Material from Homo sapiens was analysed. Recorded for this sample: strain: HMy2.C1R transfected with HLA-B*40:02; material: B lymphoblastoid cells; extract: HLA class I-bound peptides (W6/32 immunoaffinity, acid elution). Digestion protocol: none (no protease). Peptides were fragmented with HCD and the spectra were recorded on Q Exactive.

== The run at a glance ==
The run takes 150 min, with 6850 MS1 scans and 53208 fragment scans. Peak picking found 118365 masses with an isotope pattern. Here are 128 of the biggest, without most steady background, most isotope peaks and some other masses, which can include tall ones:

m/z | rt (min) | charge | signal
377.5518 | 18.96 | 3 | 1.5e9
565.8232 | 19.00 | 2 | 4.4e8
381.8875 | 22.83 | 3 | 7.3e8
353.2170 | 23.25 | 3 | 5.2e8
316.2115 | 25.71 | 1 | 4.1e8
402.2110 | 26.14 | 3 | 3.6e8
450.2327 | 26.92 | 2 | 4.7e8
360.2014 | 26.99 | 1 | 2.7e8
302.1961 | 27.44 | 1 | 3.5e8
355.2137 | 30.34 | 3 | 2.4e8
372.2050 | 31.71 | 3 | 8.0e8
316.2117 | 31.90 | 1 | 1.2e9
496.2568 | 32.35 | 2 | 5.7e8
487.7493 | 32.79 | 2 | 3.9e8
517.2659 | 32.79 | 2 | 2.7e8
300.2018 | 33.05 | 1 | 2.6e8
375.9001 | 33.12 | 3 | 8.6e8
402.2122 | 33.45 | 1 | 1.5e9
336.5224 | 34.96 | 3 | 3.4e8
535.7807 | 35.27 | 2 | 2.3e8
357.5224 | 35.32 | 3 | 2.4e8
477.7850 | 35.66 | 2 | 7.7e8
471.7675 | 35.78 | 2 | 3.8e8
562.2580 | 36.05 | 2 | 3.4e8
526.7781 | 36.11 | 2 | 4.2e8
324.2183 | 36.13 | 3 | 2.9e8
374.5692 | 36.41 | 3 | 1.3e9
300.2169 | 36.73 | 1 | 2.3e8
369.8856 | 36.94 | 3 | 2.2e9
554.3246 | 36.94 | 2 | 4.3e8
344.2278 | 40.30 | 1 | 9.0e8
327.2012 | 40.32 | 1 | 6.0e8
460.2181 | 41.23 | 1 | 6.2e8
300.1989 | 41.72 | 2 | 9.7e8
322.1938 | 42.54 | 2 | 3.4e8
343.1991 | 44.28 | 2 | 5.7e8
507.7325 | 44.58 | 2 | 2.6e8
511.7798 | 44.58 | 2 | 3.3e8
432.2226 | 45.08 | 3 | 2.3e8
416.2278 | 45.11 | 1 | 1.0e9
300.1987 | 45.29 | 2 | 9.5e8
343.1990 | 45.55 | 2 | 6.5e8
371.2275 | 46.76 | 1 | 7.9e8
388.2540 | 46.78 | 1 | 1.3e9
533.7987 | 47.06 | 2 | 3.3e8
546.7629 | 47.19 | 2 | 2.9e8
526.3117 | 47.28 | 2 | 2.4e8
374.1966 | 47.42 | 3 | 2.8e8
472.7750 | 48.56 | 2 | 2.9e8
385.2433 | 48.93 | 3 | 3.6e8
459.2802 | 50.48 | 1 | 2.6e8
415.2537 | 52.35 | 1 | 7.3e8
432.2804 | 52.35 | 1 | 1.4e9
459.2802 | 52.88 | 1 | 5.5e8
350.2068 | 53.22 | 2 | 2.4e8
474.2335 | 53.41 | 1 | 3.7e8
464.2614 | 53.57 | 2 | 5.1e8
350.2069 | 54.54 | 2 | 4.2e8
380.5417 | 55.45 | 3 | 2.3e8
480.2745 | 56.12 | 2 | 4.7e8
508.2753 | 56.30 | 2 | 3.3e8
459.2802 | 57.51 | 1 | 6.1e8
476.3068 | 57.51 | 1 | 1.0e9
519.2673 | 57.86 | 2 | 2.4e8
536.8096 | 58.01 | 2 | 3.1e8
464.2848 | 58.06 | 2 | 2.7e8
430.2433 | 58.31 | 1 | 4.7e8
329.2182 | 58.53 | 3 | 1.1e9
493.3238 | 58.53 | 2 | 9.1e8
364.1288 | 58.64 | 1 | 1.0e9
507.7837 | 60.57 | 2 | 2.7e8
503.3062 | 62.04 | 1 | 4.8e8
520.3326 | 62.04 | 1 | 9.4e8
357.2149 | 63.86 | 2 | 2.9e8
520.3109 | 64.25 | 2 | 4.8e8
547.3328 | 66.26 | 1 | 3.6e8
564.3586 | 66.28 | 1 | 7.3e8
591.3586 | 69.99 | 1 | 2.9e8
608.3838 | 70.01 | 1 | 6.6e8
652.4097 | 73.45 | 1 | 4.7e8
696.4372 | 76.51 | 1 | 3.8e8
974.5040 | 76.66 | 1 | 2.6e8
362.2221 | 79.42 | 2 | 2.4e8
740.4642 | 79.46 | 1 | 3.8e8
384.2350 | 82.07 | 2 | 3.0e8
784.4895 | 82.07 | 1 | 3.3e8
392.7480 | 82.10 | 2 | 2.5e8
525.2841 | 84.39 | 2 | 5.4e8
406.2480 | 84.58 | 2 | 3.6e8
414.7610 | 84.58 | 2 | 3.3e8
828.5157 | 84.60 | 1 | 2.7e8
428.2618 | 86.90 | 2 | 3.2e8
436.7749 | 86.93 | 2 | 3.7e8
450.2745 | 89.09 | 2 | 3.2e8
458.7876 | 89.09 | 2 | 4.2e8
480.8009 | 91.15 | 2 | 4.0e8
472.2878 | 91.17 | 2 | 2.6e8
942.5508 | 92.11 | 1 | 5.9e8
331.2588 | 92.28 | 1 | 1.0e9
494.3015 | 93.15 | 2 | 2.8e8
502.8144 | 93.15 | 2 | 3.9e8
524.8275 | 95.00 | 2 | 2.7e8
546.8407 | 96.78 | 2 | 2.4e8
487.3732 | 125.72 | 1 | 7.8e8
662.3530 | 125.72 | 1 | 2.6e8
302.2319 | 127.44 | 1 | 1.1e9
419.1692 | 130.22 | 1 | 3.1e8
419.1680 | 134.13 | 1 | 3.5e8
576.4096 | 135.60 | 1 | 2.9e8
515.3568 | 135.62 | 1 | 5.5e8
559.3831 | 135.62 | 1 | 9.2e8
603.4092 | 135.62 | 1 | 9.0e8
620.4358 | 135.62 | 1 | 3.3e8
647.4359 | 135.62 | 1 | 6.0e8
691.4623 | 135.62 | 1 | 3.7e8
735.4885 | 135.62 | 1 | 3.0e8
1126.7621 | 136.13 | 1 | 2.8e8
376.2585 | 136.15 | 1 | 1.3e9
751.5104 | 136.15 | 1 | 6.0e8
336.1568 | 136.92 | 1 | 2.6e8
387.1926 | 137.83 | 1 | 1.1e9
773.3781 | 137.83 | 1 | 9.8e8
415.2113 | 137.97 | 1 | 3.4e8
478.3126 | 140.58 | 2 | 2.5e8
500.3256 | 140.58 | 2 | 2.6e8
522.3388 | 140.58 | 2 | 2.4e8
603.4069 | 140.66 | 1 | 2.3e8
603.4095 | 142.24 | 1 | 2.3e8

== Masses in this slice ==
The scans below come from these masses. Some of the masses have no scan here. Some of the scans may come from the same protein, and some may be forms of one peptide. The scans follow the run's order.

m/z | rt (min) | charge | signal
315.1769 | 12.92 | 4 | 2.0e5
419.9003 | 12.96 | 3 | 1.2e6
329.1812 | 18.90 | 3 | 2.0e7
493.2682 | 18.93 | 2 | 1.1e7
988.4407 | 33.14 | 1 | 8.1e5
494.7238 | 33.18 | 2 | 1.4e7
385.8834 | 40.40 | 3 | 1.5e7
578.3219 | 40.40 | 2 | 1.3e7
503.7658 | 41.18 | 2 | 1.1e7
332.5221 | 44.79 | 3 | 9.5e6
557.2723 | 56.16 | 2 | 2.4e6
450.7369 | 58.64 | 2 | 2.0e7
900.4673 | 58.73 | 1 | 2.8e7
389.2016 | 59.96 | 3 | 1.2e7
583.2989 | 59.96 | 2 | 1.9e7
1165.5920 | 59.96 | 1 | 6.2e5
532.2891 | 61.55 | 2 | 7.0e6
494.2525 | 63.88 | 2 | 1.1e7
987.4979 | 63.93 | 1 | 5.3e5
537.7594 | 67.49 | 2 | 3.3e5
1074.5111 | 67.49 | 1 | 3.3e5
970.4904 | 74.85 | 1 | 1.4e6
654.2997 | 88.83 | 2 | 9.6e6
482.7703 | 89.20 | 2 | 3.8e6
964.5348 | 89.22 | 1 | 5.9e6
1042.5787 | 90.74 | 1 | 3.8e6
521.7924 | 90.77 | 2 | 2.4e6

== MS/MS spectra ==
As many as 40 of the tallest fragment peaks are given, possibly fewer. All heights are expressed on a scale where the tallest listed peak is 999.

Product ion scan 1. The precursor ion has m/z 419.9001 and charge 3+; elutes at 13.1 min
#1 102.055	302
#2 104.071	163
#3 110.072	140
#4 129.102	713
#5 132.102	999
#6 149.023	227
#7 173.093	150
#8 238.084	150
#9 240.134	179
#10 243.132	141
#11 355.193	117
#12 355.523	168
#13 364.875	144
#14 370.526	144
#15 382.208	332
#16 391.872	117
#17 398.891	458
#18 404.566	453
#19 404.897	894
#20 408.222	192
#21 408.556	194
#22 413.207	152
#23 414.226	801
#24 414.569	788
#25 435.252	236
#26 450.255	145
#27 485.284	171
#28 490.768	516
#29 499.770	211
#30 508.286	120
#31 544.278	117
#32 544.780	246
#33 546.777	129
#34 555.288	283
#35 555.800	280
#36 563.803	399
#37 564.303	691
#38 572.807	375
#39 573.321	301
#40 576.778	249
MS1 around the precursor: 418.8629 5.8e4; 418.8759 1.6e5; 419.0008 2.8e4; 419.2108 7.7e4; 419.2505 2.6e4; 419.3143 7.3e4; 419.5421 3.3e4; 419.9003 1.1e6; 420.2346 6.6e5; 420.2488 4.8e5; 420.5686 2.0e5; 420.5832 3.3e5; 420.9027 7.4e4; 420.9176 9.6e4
Fragment assignments: {"132.102": "y1 +L", "485.284": "b4", "435.252": "b7^2 +QQK", "499.770": "b8^2 +E", "563.803": "b9^2 +Q", "243.132": "y2-17", "490.768": "b8-18^2", "555.288": "b9-17^2", "173.093": "a2", "414.226": "p-17^3", "102.055": "E immonium"}
Interpretation: AERKQQKEQL 90%
Source protein: Ubiquitin conjugation factor E4 A (UBE4A, Q14139)

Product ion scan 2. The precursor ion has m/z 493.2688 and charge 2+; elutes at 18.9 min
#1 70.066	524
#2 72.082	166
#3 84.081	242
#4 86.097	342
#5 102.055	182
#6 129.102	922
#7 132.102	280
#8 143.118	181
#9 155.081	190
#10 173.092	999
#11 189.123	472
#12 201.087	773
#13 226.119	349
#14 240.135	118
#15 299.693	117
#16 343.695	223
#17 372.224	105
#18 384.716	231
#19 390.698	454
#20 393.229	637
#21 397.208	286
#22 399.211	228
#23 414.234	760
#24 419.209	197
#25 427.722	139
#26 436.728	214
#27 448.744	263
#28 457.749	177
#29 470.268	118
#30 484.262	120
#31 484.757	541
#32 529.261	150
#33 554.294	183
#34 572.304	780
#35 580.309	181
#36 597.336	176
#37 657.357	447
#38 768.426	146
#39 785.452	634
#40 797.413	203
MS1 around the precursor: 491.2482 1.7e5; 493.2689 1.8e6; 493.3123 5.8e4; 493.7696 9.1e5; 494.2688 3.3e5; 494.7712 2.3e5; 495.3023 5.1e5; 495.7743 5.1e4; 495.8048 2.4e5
Fragment assignments: {"132.102": "y1 +L", "189.123": "y2 +G", "414.234": "y4 +PQ", "529.261": "y5 +D", "657.357": "y6 +K", "785.452": "y7 +K", "393.229": "y7^2", "457.749": "y8^2 +E", "201.087": "b2 +AE", "572.304": "b5 +KKD", "797.413": "b7 +PQ", "399.211": "b7^2", "427.722": "b8^2 +G", "397.208": "y4-17", "768.426": "y7-17", "384.716": "y7-17^2", "448.744": "y8-18^2", "554.294": "b5-18", "390.698": "b7-17^2", "419.209": "b8-17^2", "173.092": "a2", "484.262": "p-18^2", "484.757": "p-17^2", "226.119": "PQ internal", "372.224": "KKD internal", "70.066": "P immonium", "84.081": "K-17 immonium", "86.097": "L/I immonium", "102.055": "E immonium"}
Interpretation: AEKKDPQGL 99%
Source protein: Nuclear pore complex protein Nup155 (NUP155, O75694)

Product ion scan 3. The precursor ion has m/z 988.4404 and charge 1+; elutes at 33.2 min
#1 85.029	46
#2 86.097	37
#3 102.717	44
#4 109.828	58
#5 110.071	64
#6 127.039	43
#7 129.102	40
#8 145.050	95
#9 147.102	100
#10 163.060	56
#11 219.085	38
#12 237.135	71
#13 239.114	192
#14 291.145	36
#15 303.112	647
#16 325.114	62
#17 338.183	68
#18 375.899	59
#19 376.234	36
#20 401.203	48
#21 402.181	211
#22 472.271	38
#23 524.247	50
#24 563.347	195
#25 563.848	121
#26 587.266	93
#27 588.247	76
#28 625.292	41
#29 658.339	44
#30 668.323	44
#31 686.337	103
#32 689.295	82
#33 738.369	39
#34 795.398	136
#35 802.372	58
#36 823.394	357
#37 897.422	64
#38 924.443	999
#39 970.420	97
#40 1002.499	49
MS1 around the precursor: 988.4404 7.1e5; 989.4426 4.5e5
Fragment assignments: {"303.112": "y2 +HM[+15.9949]", "402.181": "y3 +V", "588.247": "y5 +GE", "689.295": "y6 +T", "802.372": "y7 +I", "401.203": "b4", "587.266": "b6 +GE", "686.337": "b7 +V", "823.394": "b8 +H", "239.114": "y2-64", "338.183": "y3-64", "524.247": "y5-64", "625.292": "y6-64", "668.323": "b7-18", "658.339": "a7", "795.398": "a8", "924.443": "p-64", "970.420": "p-18", "237.135": "VH internal", "86.097": "L/I immonium", "110.071": "H immonium"}
Interpretation: GEITGEVHM[+15.9949] 99%
Source protein: Filamin-B (FLNB, O75369)

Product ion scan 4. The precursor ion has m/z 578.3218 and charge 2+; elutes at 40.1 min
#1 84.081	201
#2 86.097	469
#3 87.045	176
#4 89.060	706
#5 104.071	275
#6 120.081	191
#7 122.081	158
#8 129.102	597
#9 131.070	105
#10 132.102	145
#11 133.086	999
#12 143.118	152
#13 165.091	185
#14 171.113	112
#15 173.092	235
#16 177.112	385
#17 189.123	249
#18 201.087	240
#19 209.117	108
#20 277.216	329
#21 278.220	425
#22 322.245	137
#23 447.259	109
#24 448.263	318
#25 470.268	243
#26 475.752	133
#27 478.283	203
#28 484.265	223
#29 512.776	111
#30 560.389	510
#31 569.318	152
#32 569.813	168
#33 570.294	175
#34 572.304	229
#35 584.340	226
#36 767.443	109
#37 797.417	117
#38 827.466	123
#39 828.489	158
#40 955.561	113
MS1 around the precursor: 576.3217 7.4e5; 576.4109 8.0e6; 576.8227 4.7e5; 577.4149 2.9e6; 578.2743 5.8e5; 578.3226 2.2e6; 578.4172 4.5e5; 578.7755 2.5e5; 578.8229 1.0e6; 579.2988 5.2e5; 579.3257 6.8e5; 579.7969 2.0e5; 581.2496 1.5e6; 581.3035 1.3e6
Relative to scan 2, the neutral mass is about 170.11 Da heavier. Shared peaks include scan 2's b2, b5, b7, y1 and y2. Shifted by that mass, divided by the ion's charge: scan 2's b7^2 to 484.265 (b9^2 here), b8^2 to 512.776 (b10^2 here), y4 to 584.340 (y6 here), y6 to 827.466 (y8 here), y7 to 955.561 (y9 here).
Fragment assignments: {"132.102": "y1 +L", "189.123": "y2 +G", "584.340": "y6", "827.466": "y8 +KD", "955.561": "y9 +K", "478.283": "y9^2", "201.087": "b2 +AE", "572.304": "b5 +KKD", "797.417": "b7 +PQ", "484.265": "b9^2 +GL", "512.776": "b10^2 +G", "171.113": "y2-18", "475.752": "b9-17^2", "173.092": "a2", "569.318": "p-18^2", "569.813": "p-17^2", "84.081": "K-17 immonium", "86.097": "L/I immonium"}
Interpretation: AEKKDPQGLGL 99%
Source protein: Nuclear pore complex protein Nup155 (NUP155, O75694)

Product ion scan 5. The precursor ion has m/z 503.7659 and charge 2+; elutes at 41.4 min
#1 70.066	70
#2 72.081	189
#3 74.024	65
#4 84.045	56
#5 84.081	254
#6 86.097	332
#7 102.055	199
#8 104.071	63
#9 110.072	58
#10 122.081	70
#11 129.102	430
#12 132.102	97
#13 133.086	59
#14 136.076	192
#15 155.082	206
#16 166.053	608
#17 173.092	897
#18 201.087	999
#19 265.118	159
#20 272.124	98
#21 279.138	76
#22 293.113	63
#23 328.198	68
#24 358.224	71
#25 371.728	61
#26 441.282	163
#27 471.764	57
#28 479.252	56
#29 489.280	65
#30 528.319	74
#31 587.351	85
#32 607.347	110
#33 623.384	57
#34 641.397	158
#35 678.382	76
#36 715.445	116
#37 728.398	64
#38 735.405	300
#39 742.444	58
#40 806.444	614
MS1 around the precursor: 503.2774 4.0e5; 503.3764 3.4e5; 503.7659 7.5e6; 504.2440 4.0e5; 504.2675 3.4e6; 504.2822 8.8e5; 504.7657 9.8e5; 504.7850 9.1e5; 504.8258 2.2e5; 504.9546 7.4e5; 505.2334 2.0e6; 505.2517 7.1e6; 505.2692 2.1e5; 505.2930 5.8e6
Fragment assignments: {"166.053": "y1 +M[+15.9949]", "279.138": "y2 +I", "479.252": "y4 +IS", "607.347": "y5 +K", "678.382": "y6 +A", "735.405": "y7 +G", "806.444": "y8 +A", "201.087": "b2 +AE", "272.124": "b3 +A", "728.398": "b8", "742.444": "y8-64", "173.092": "a2", "471.764": "p-64^2", "328.198": "AGAK internal", "84.045": "E-18 immonium", "84.081": "K-17 immonium", "86.097": "L/I immonium", "102.055": "E immonium"}
Interpretation: AEAGAKISIM[+15.9949] 99%
Source protein: DNA dC->dU-editing enzyme APOBEC-3G (APOBEC3G, Q9HC16)

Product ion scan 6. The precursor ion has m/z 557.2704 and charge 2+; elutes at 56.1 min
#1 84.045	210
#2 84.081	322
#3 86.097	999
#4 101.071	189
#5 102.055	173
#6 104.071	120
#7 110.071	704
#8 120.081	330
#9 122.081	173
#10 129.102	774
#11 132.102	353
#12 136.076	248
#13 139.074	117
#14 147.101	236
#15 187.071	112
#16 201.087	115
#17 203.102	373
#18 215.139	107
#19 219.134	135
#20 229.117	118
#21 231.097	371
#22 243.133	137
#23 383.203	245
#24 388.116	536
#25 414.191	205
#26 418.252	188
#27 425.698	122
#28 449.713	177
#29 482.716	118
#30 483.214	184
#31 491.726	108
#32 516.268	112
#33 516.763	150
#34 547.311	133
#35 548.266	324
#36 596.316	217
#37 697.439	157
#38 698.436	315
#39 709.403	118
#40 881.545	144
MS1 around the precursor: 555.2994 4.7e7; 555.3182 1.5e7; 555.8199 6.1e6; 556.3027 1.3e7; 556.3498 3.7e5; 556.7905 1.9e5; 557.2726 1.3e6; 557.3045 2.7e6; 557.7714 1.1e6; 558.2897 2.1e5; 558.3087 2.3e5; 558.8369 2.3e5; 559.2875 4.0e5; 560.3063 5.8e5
Fragment assignments: {"132.102": "y1 +L", "383.203": "y3 +HN", "596.316": "y5 +NV", "709.403": "y6 +L", "491.726": "b8^2", "229.117": "y2-17", "388.116": "b3-17", "425.698": "b7-18^2", "482.716": "b8-18^2", "483.214": "b8-17^2", "101.071": "a1", "548.266": "p-18^2", "84.045": "E-18 immonium", "86.097": "L/I immonium", "102.055": "E immonium", "110.071": "H immonium"}
Interpretation: QEM[+15.9949]LNVHNL 99%
Source protein: Dolichyl pyrophosphate Glc1Man9GlcNAc2 alpha-1,3-glucosyltransferase (ALG8, Q9BVK2)

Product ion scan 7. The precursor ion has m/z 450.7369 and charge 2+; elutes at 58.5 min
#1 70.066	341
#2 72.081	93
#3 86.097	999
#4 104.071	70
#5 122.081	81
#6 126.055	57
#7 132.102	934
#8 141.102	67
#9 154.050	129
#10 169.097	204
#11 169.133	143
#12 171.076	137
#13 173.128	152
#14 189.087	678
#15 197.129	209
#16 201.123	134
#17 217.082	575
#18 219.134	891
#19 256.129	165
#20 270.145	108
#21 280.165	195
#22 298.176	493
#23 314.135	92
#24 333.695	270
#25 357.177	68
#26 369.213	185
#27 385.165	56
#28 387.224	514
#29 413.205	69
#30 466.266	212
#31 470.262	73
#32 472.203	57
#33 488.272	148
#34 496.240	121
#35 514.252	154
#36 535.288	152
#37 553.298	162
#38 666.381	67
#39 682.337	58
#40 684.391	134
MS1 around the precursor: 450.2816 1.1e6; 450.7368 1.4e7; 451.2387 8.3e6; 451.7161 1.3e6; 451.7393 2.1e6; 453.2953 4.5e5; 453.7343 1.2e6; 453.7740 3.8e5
Fragment assignments: {"132.102": "y1 +L", "219.134": "y2 +S", "387.224": "y4 +PA", "488.272": "y5 +T", "684.391": "y7 +PV", "217.082": "b2 +SE", "314.135": "b3 +P", "413.205": "b4 +V", "514.252": "b5 +T", "682.337": "b7 +PA", "201.123": "y2-18", "369.213": "y4-18", "470.262": "y5-18", "666.381": "y7-18", "496.240": "b5-18", "189.087": "a2", "141.102": "PA-28 internal", "169.097": "PA internal", "169.133": "PV-28 internal", "197.129": "PV internal", "256.129": "PAS internal", "270.145": "TPA internal", "280.165": "PVT-18 internal", "298.176": "PVT internal", "357.177": "TPAS internal", "466.266": "PVTPA internal", "553.298": "PVTPAS internal", "70.066": "P immonium", "72.081": "V immonium", "86.097": "L/I immonium"}
Interpretation: SEPVTPASL 99%
Source protein: Zinc finger RNA-binding protein (ZFR, Q96KR1)

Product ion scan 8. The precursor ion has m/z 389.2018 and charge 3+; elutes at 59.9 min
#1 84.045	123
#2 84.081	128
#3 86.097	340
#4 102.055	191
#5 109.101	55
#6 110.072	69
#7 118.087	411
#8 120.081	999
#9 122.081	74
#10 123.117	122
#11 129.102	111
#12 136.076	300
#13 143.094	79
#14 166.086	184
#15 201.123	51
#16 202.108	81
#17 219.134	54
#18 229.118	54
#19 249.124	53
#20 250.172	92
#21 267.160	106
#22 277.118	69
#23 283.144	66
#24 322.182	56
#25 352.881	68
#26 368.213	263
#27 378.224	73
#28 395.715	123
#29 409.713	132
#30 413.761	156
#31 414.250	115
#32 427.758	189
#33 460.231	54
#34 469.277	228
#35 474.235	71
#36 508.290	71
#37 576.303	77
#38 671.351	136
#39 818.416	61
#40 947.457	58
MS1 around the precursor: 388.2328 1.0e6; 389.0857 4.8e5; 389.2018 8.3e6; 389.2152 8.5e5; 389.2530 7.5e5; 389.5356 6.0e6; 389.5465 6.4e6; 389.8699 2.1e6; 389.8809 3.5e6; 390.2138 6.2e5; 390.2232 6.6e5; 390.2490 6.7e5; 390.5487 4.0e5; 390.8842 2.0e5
Fragment assignments: {"118.087": "y1 +V", "219.134": "y2 +T", "508.290": "b4", "671.351": "b5 +Y", "818.416": "b6 +F", "409.713": "b6^2", "947.457": "b7 +E", "474.235": "b7^2", "201.123": "y2-18", "249.124": "FE-28 internal", "277.118": "FE internal", "84.045": "E-18 immonium", "84.081": "K-17 immonium", "86.097": "L/I immonium", "102.055": "E immonium", "110.072": "H immonium", "120.081": "F immonium", "136.076": "Y immonium"}
Interpretation: KEHLYFETV 99%
Source protein: BOS complex subunit NOMO2 (NOMO2, Q5JPE7) (or a close relative)

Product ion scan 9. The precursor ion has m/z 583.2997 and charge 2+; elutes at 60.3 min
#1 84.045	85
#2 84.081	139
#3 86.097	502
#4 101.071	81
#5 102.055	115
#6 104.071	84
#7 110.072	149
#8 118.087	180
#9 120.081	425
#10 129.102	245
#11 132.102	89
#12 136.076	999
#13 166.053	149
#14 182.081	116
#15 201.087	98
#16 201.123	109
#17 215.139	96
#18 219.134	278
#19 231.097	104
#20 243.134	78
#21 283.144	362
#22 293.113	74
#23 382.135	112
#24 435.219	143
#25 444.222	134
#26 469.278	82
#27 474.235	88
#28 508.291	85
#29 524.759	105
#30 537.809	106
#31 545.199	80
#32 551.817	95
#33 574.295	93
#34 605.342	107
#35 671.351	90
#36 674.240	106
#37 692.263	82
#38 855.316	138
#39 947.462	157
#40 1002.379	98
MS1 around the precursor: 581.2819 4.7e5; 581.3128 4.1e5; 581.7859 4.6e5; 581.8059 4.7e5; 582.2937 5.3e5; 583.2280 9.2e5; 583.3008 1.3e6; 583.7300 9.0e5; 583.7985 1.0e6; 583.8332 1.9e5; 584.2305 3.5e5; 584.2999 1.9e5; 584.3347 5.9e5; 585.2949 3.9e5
The same neutral mass as scan 8, at another charge and at about the same time. Shared peaks include that scan's b4, b5, b7, b7^2, y1 and y2.
Fragment assignments: {"118.087": "y1 +V", "219.134": "y2 +T", "508.291": "b4", "671.351": "b5 +Y", "947.462": "b7 +FE", "474.235": "b7^2", "524.759": "b8^2 +T", "201.123": "y2-18", "574.295": "p-18^2", "231.097": "ET internal", "84.045": "E-18 immonium", "84.081": "K-17 immonium", "86.097": "L/I immonium", "102.055": "E immonium", "110.072": "H immonium", "120.081": "F immonium", "136.076": "Y immonium"}
Interpretation: KEHLYFETV 99%
Source protein: BOS complex subunit NOMO2 (NOMO2, Q5JPE7) (or a close relative)

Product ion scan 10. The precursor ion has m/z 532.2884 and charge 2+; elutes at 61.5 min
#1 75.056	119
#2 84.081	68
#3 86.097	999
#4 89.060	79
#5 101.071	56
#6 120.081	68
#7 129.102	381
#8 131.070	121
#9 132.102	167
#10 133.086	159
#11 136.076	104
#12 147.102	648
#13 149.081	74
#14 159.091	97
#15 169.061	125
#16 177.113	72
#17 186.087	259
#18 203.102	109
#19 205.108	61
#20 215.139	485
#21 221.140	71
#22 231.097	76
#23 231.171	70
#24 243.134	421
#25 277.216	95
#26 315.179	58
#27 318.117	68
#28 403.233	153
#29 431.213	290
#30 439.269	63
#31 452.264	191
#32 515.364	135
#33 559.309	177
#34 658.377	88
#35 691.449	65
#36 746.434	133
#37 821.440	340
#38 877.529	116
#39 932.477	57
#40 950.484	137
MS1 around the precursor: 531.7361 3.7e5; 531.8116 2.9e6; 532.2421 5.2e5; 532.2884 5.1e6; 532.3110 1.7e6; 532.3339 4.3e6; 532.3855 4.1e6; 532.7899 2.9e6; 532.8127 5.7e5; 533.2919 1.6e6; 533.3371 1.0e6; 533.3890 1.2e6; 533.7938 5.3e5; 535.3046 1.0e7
Fragment assignments: {"132.102": "y1 +L", "431.213": "y4 +PSD", "559.309": "y5 +K", "658.377": "y6 +V", "821.440": "y7 +Y", "950.484": "y8 +E", "243.134": "b2 +IE", "932.477": "b8", "215.139": "a2", "84.081": "K-17 immonium", "86.097": "L/I immonium", "136.076": "Y immonium"}
Interpretation: IEYVKPSDL 99%
Source protein: CDK5 and ABL1 enzyme substrate 2 (CABLES2, Q9BTV7)

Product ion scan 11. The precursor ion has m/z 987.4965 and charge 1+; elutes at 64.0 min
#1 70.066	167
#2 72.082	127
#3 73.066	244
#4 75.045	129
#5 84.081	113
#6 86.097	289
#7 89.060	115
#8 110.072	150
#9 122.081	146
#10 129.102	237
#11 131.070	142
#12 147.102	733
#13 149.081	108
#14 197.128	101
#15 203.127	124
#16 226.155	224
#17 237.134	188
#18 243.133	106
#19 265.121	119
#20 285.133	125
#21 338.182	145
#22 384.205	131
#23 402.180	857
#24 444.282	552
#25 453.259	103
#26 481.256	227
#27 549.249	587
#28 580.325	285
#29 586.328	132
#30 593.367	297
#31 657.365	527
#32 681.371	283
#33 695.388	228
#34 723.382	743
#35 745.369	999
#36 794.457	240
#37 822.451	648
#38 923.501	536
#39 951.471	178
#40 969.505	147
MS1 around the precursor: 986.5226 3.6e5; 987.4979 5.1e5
Fragment assignments: {"265.121": "y2 +VM[+15.9949]", "402.180": "y3 +H", "549.249": "y4 +F", "745.369": "y6 +PV", "243.133": "b2 +IE", "586.328": "b5 +PVF", "723.382": "b6 +H", "822.451": "b7 +V", "338.182": "y3-64", "681.371": "y6-64", "695.388": "a6", "794.457": "a7", "923.501": "p-64", "197.128": "PV internal", "237.134": "HV internal", "285.133": "FH internal", "384.205": "VFH internal", "481.256": "PVFH internal", "580.325": "PVFHV internal", "70.066": "P immonium", "72.082": "V immonium", "86.097": "L/I immonium", "110.072": "H immonium"}
Interpretation: IEPVFHVM[+15.9949] 99%
Source protein: BOS complex subunit NOMO2 (NOMO2, Q5JPE7) (or a close relative)

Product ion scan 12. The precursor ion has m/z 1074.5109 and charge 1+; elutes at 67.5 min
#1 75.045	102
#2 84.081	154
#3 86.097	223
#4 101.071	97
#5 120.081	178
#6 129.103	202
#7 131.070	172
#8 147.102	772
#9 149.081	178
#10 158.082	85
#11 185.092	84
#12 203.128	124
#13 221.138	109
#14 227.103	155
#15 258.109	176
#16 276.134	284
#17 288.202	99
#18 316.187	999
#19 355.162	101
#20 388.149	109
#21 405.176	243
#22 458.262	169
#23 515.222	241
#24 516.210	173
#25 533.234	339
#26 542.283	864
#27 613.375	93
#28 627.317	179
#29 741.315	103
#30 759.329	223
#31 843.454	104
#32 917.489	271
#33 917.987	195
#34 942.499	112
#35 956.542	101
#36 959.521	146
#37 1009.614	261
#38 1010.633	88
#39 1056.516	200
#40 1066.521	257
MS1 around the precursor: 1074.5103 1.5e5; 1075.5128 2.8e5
Fragment assignments: {"316.187": "y3 +PSL", "542.283": "y5 +PE", "258.109": "b2 +QE", "405.176": "b3 +F", "533.234": "b4 +Q", "759.329": "b6 +PE", "515.222": "b4-18", "516.210": "b4-17", "741.315": "b6-18", "101.071": "a1", "185.092": "PS internal", "227.103": "PE internal", "276.134": "FQ internal", "355.162": "QPE internal", "86.097": "L/I immonium", "120.081": "F immonium"}
Interpretation: QEFQPEPSL 99%
Source protein: Leucine-rich repeat and calponin homology domain-containing protein 1 (LRCH1, Q9Y2L9)

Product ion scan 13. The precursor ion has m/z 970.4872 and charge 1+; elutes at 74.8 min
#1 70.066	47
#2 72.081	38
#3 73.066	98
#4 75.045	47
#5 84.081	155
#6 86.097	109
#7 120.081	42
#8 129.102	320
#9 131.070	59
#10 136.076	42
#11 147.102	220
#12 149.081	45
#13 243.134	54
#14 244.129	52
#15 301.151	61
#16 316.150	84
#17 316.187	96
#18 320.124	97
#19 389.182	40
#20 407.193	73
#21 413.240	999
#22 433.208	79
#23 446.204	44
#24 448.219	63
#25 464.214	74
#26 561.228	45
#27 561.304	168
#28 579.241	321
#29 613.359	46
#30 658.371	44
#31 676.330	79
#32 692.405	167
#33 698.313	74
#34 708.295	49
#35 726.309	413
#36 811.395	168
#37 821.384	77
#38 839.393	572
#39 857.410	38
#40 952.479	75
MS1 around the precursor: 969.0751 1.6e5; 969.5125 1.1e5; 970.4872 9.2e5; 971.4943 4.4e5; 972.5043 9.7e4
Fragment assignments: {"692.405": "y6", "407.193": "b3 +YDK", "464.214": "b4 +G", "579.241": "b5 +D", "726.309": "b6 +F", "839.393": "b7 +I", "446.204": "b4-18", "561.228": "b5-18", "708.295": "b6-18", "821.384": "b7-18", "698.313": "a6", "811.395": "a7", "952.479": "p-18", "301.151": "DKG internal", "320.124": "GDF internal", "433.208": "GDFI internal", "448.219": "KGDF internal", "84.081": "K-17 immonium", "86.097": "L/I immonium", "120.081": "F immonium", "136.076": "Y immonium"}
Interpretation: YDKGDFIL 99%
Source protein: BOS complex subunit NOMO2 (NOMO2, Q5JPE7) (or a close relative)

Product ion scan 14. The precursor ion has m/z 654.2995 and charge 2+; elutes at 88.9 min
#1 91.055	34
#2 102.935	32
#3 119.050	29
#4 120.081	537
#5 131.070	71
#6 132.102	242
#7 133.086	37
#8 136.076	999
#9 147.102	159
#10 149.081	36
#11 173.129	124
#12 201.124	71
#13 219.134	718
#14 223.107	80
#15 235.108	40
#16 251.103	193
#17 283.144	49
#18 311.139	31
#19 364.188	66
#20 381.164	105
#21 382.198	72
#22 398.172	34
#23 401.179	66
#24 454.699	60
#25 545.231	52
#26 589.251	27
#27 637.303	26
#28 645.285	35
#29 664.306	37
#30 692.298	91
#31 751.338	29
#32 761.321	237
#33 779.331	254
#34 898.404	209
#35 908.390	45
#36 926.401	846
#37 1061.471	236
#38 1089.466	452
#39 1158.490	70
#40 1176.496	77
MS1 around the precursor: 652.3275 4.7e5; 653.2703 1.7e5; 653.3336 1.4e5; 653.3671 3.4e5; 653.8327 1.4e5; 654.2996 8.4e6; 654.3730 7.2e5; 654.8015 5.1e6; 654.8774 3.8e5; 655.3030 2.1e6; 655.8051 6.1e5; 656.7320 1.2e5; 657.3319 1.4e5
Fragment assignments: {"132.102": "y1 +L", "219.134": "y2 +S", "382.198": "y3 +Y", "401.179": "b3 +RED", "545.231": "b5 +GS", "692.298": "b6 +F", "779.331": "b7 +S", "926.401": "b8 +F", "1089.466": "b9 +Y", "1176.496": "b10 +S", "201.124": "y2-18", "364.188": "y3-18", "761.321": "b7-18", "381.164": "b7-18^2", "908.390": "b8-18", "454.699": "b8-18^2", "1158.490": "b10-18", "664.306": "a6", "751.338": "a7", "898.404": "a8", "1061.471": "a9", "223.107": "YS-28 internal", "235.108": "SF internal", "251.103": "YS internal", "283.144": "FY-28 internal", "311.139": "FY internal", "398.172": "SFY internal", "120.081": "F immonium", "136.076": "Y immonium"}
Interpretation: REDGSFSFYSL 99%
Source protein: BOS complex subunit NOMO2 (NOMO2, Q5JPE7) (or a close relative)

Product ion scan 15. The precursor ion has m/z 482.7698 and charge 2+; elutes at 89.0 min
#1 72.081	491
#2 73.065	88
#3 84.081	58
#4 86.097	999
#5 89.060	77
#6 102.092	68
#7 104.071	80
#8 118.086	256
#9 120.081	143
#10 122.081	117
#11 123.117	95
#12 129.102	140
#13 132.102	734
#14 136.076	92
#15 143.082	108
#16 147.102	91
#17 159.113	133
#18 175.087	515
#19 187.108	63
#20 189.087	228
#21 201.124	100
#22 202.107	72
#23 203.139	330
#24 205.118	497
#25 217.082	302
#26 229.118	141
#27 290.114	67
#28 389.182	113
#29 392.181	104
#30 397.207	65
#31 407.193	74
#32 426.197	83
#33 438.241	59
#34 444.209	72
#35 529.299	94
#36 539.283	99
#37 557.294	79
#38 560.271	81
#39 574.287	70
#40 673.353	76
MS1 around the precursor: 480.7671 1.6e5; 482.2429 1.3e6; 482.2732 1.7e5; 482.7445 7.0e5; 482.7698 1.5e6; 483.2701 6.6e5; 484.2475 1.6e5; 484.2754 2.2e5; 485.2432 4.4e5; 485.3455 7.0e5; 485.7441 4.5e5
Fragment assignments: {"132.102": "y1 +L", "203.139": "y2 +A", "229.118": "b2 +VE", "392.181": "b3 +Y", "574.287": "b5-18", "673.353": "b6-18", "201.124": "a2", "143.082": "AA internal", "159.113": "SV-28 internal", "187.108": "SV internal", "72.081": "V immonium", "86.097": "L/I immonium", "136.076": "Y immonium"}
Interpretation: VEYISVAAL 98%
Source protein: Solute carrier family 25 member 32 (SLC25A32, Q9H2D1)

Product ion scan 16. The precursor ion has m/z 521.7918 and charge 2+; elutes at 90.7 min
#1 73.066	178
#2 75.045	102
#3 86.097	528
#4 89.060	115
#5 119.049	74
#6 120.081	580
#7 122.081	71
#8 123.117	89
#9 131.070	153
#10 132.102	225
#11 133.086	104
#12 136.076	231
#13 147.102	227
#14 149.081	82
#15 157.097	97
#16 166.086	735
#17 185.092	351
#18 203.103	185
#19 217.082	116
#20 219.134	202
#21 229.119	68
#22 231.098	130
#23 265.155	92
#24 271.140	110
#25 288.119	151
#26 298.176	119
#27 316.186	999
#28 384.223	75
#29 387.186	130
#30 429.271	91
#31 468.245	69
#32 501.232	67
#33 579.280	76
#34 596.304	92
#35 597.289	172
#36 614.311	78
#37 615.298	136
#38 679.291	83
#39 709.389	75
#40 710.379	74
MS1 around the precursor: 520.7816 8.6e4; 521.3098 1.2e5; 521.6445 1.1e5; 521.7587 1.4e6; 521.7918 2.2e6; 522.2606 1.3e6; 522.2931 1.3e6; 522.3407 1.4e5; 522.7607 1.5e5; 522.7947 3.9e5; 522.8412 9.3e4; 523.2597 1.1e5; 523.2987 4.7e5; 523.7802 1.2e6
Fragment assignments: {"132.102": "y1 +L", "219.134": "y2 +S", "316.186": "y3 +P", "429.271": "y4 +L", "231.098": "b2 +TE", "501.232": "b5 +NGV", "614.311": "b6 +L", "298.176": "y3-18", "596.304": "b6-18", "597.289": "b6-17", "709.389": "b7-18", "710.379": "b7-17", "203.103": "a2", "157.097": "GV internal", "185.092": "PS internal", "271.140": "NGV internal", "384.223": "NGVL internal", "86.097": "L/I immonium"}
Interpretation: TENGVLLPSL 99%
Source protein: Negative elongation factor B (NELFB, Q8WX92)

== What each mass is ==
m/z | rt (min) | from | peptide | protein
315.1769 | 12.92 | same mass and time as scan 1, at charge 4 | AERKQQKEQL | UBE4A
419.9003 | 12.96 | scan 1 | AERKQQKEQL | UBE4A
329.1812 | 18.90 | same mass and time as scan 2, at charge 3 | AEKKDPQGL | NUP155
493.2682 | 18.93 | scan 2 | AEKKDPQGL | NUP155
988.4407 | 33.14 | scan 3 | GEITGEVHM[+15.9949] | FLNB
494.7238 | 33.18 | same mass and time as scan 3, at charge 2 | GEITGEVHM[+15.9949] | FLNB
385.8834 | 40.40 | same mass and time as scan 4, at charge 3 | AEKKDPQGLGL | NUP155
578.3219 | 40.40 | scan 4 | AEKKDPQGLGL | NUP155
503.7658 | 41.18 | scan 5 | AEAGAKISIM[+15.9949] | APOBEC3G
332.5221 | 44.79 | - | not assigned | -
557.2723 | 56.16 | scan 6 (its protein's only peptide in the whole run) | QEM[+15.9949]LNVHNL | ALG8 (rests on one peptide)
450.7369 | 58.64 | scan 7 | SEPVTPASL | ZFR
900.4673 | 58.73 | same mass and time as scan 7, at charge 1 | SEPVTPASL | ZFR
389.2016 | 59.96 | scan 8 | KEHLYFETV | NOMO2 (or a close relative)
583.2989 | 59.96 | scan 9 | KEHLYFETV | NOMO2 (or a close relative)
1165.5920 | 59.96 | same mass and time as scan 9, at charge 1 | KEHLYFETV | NOMO2 (or a close relative)
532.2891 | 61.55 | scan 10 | IEYVKPSDL | CABLES2
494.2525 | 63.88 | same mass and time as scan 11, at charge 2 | IEPVFHVM[+15.9949] | NOMO2 (or a close relative)
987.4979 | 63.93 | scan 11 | IEPVFHVM[+15.9949] | NOMO2 (or a close relative)
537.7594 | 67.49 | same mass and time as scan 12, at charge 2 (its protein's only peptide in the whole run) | QEFQPEPSL | LRCH1 (rests on one peptide)
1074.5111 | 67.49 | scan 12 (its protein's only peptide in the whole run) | QEFQPEPSL | LRCH1 (rests on one peptide)
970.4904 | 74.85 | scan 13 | YDKGDFIL | NOMO2 (or a close relative)
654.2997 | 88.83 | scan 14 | REDGSFSFYSL | NOMO2 (or a close relative)
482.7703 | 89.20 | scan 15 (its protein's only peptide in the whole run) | VEYISVAAL | SLC25A32 (rests on one peptide)
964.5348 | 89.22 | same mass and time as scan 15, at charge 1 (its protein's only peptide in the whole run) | VEYISVAAL | SLC25A32 (rests on one peptide)
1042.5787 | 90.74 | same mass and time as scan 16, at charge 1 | TENGVLLPSL | NELFB
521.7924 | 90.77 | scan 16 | TENGVLLPSL | NELFB

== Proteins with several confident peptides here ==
- Scans 2 and 4: 2 peptides of Nuclear pore complex protein Nup155 (NUP155, O75694). These scans cover residues 937-947 of its 1391 residues.
- Scans 8, 9, 11, 13 and 14: 4 peptides of BOS complex subunit NOMO2 (NOMO2, Q5JPE7). These scans cover residues 83-90, 274-284, 320-327 and 381-389 of its 1267 residues. Each could also come from a close relative.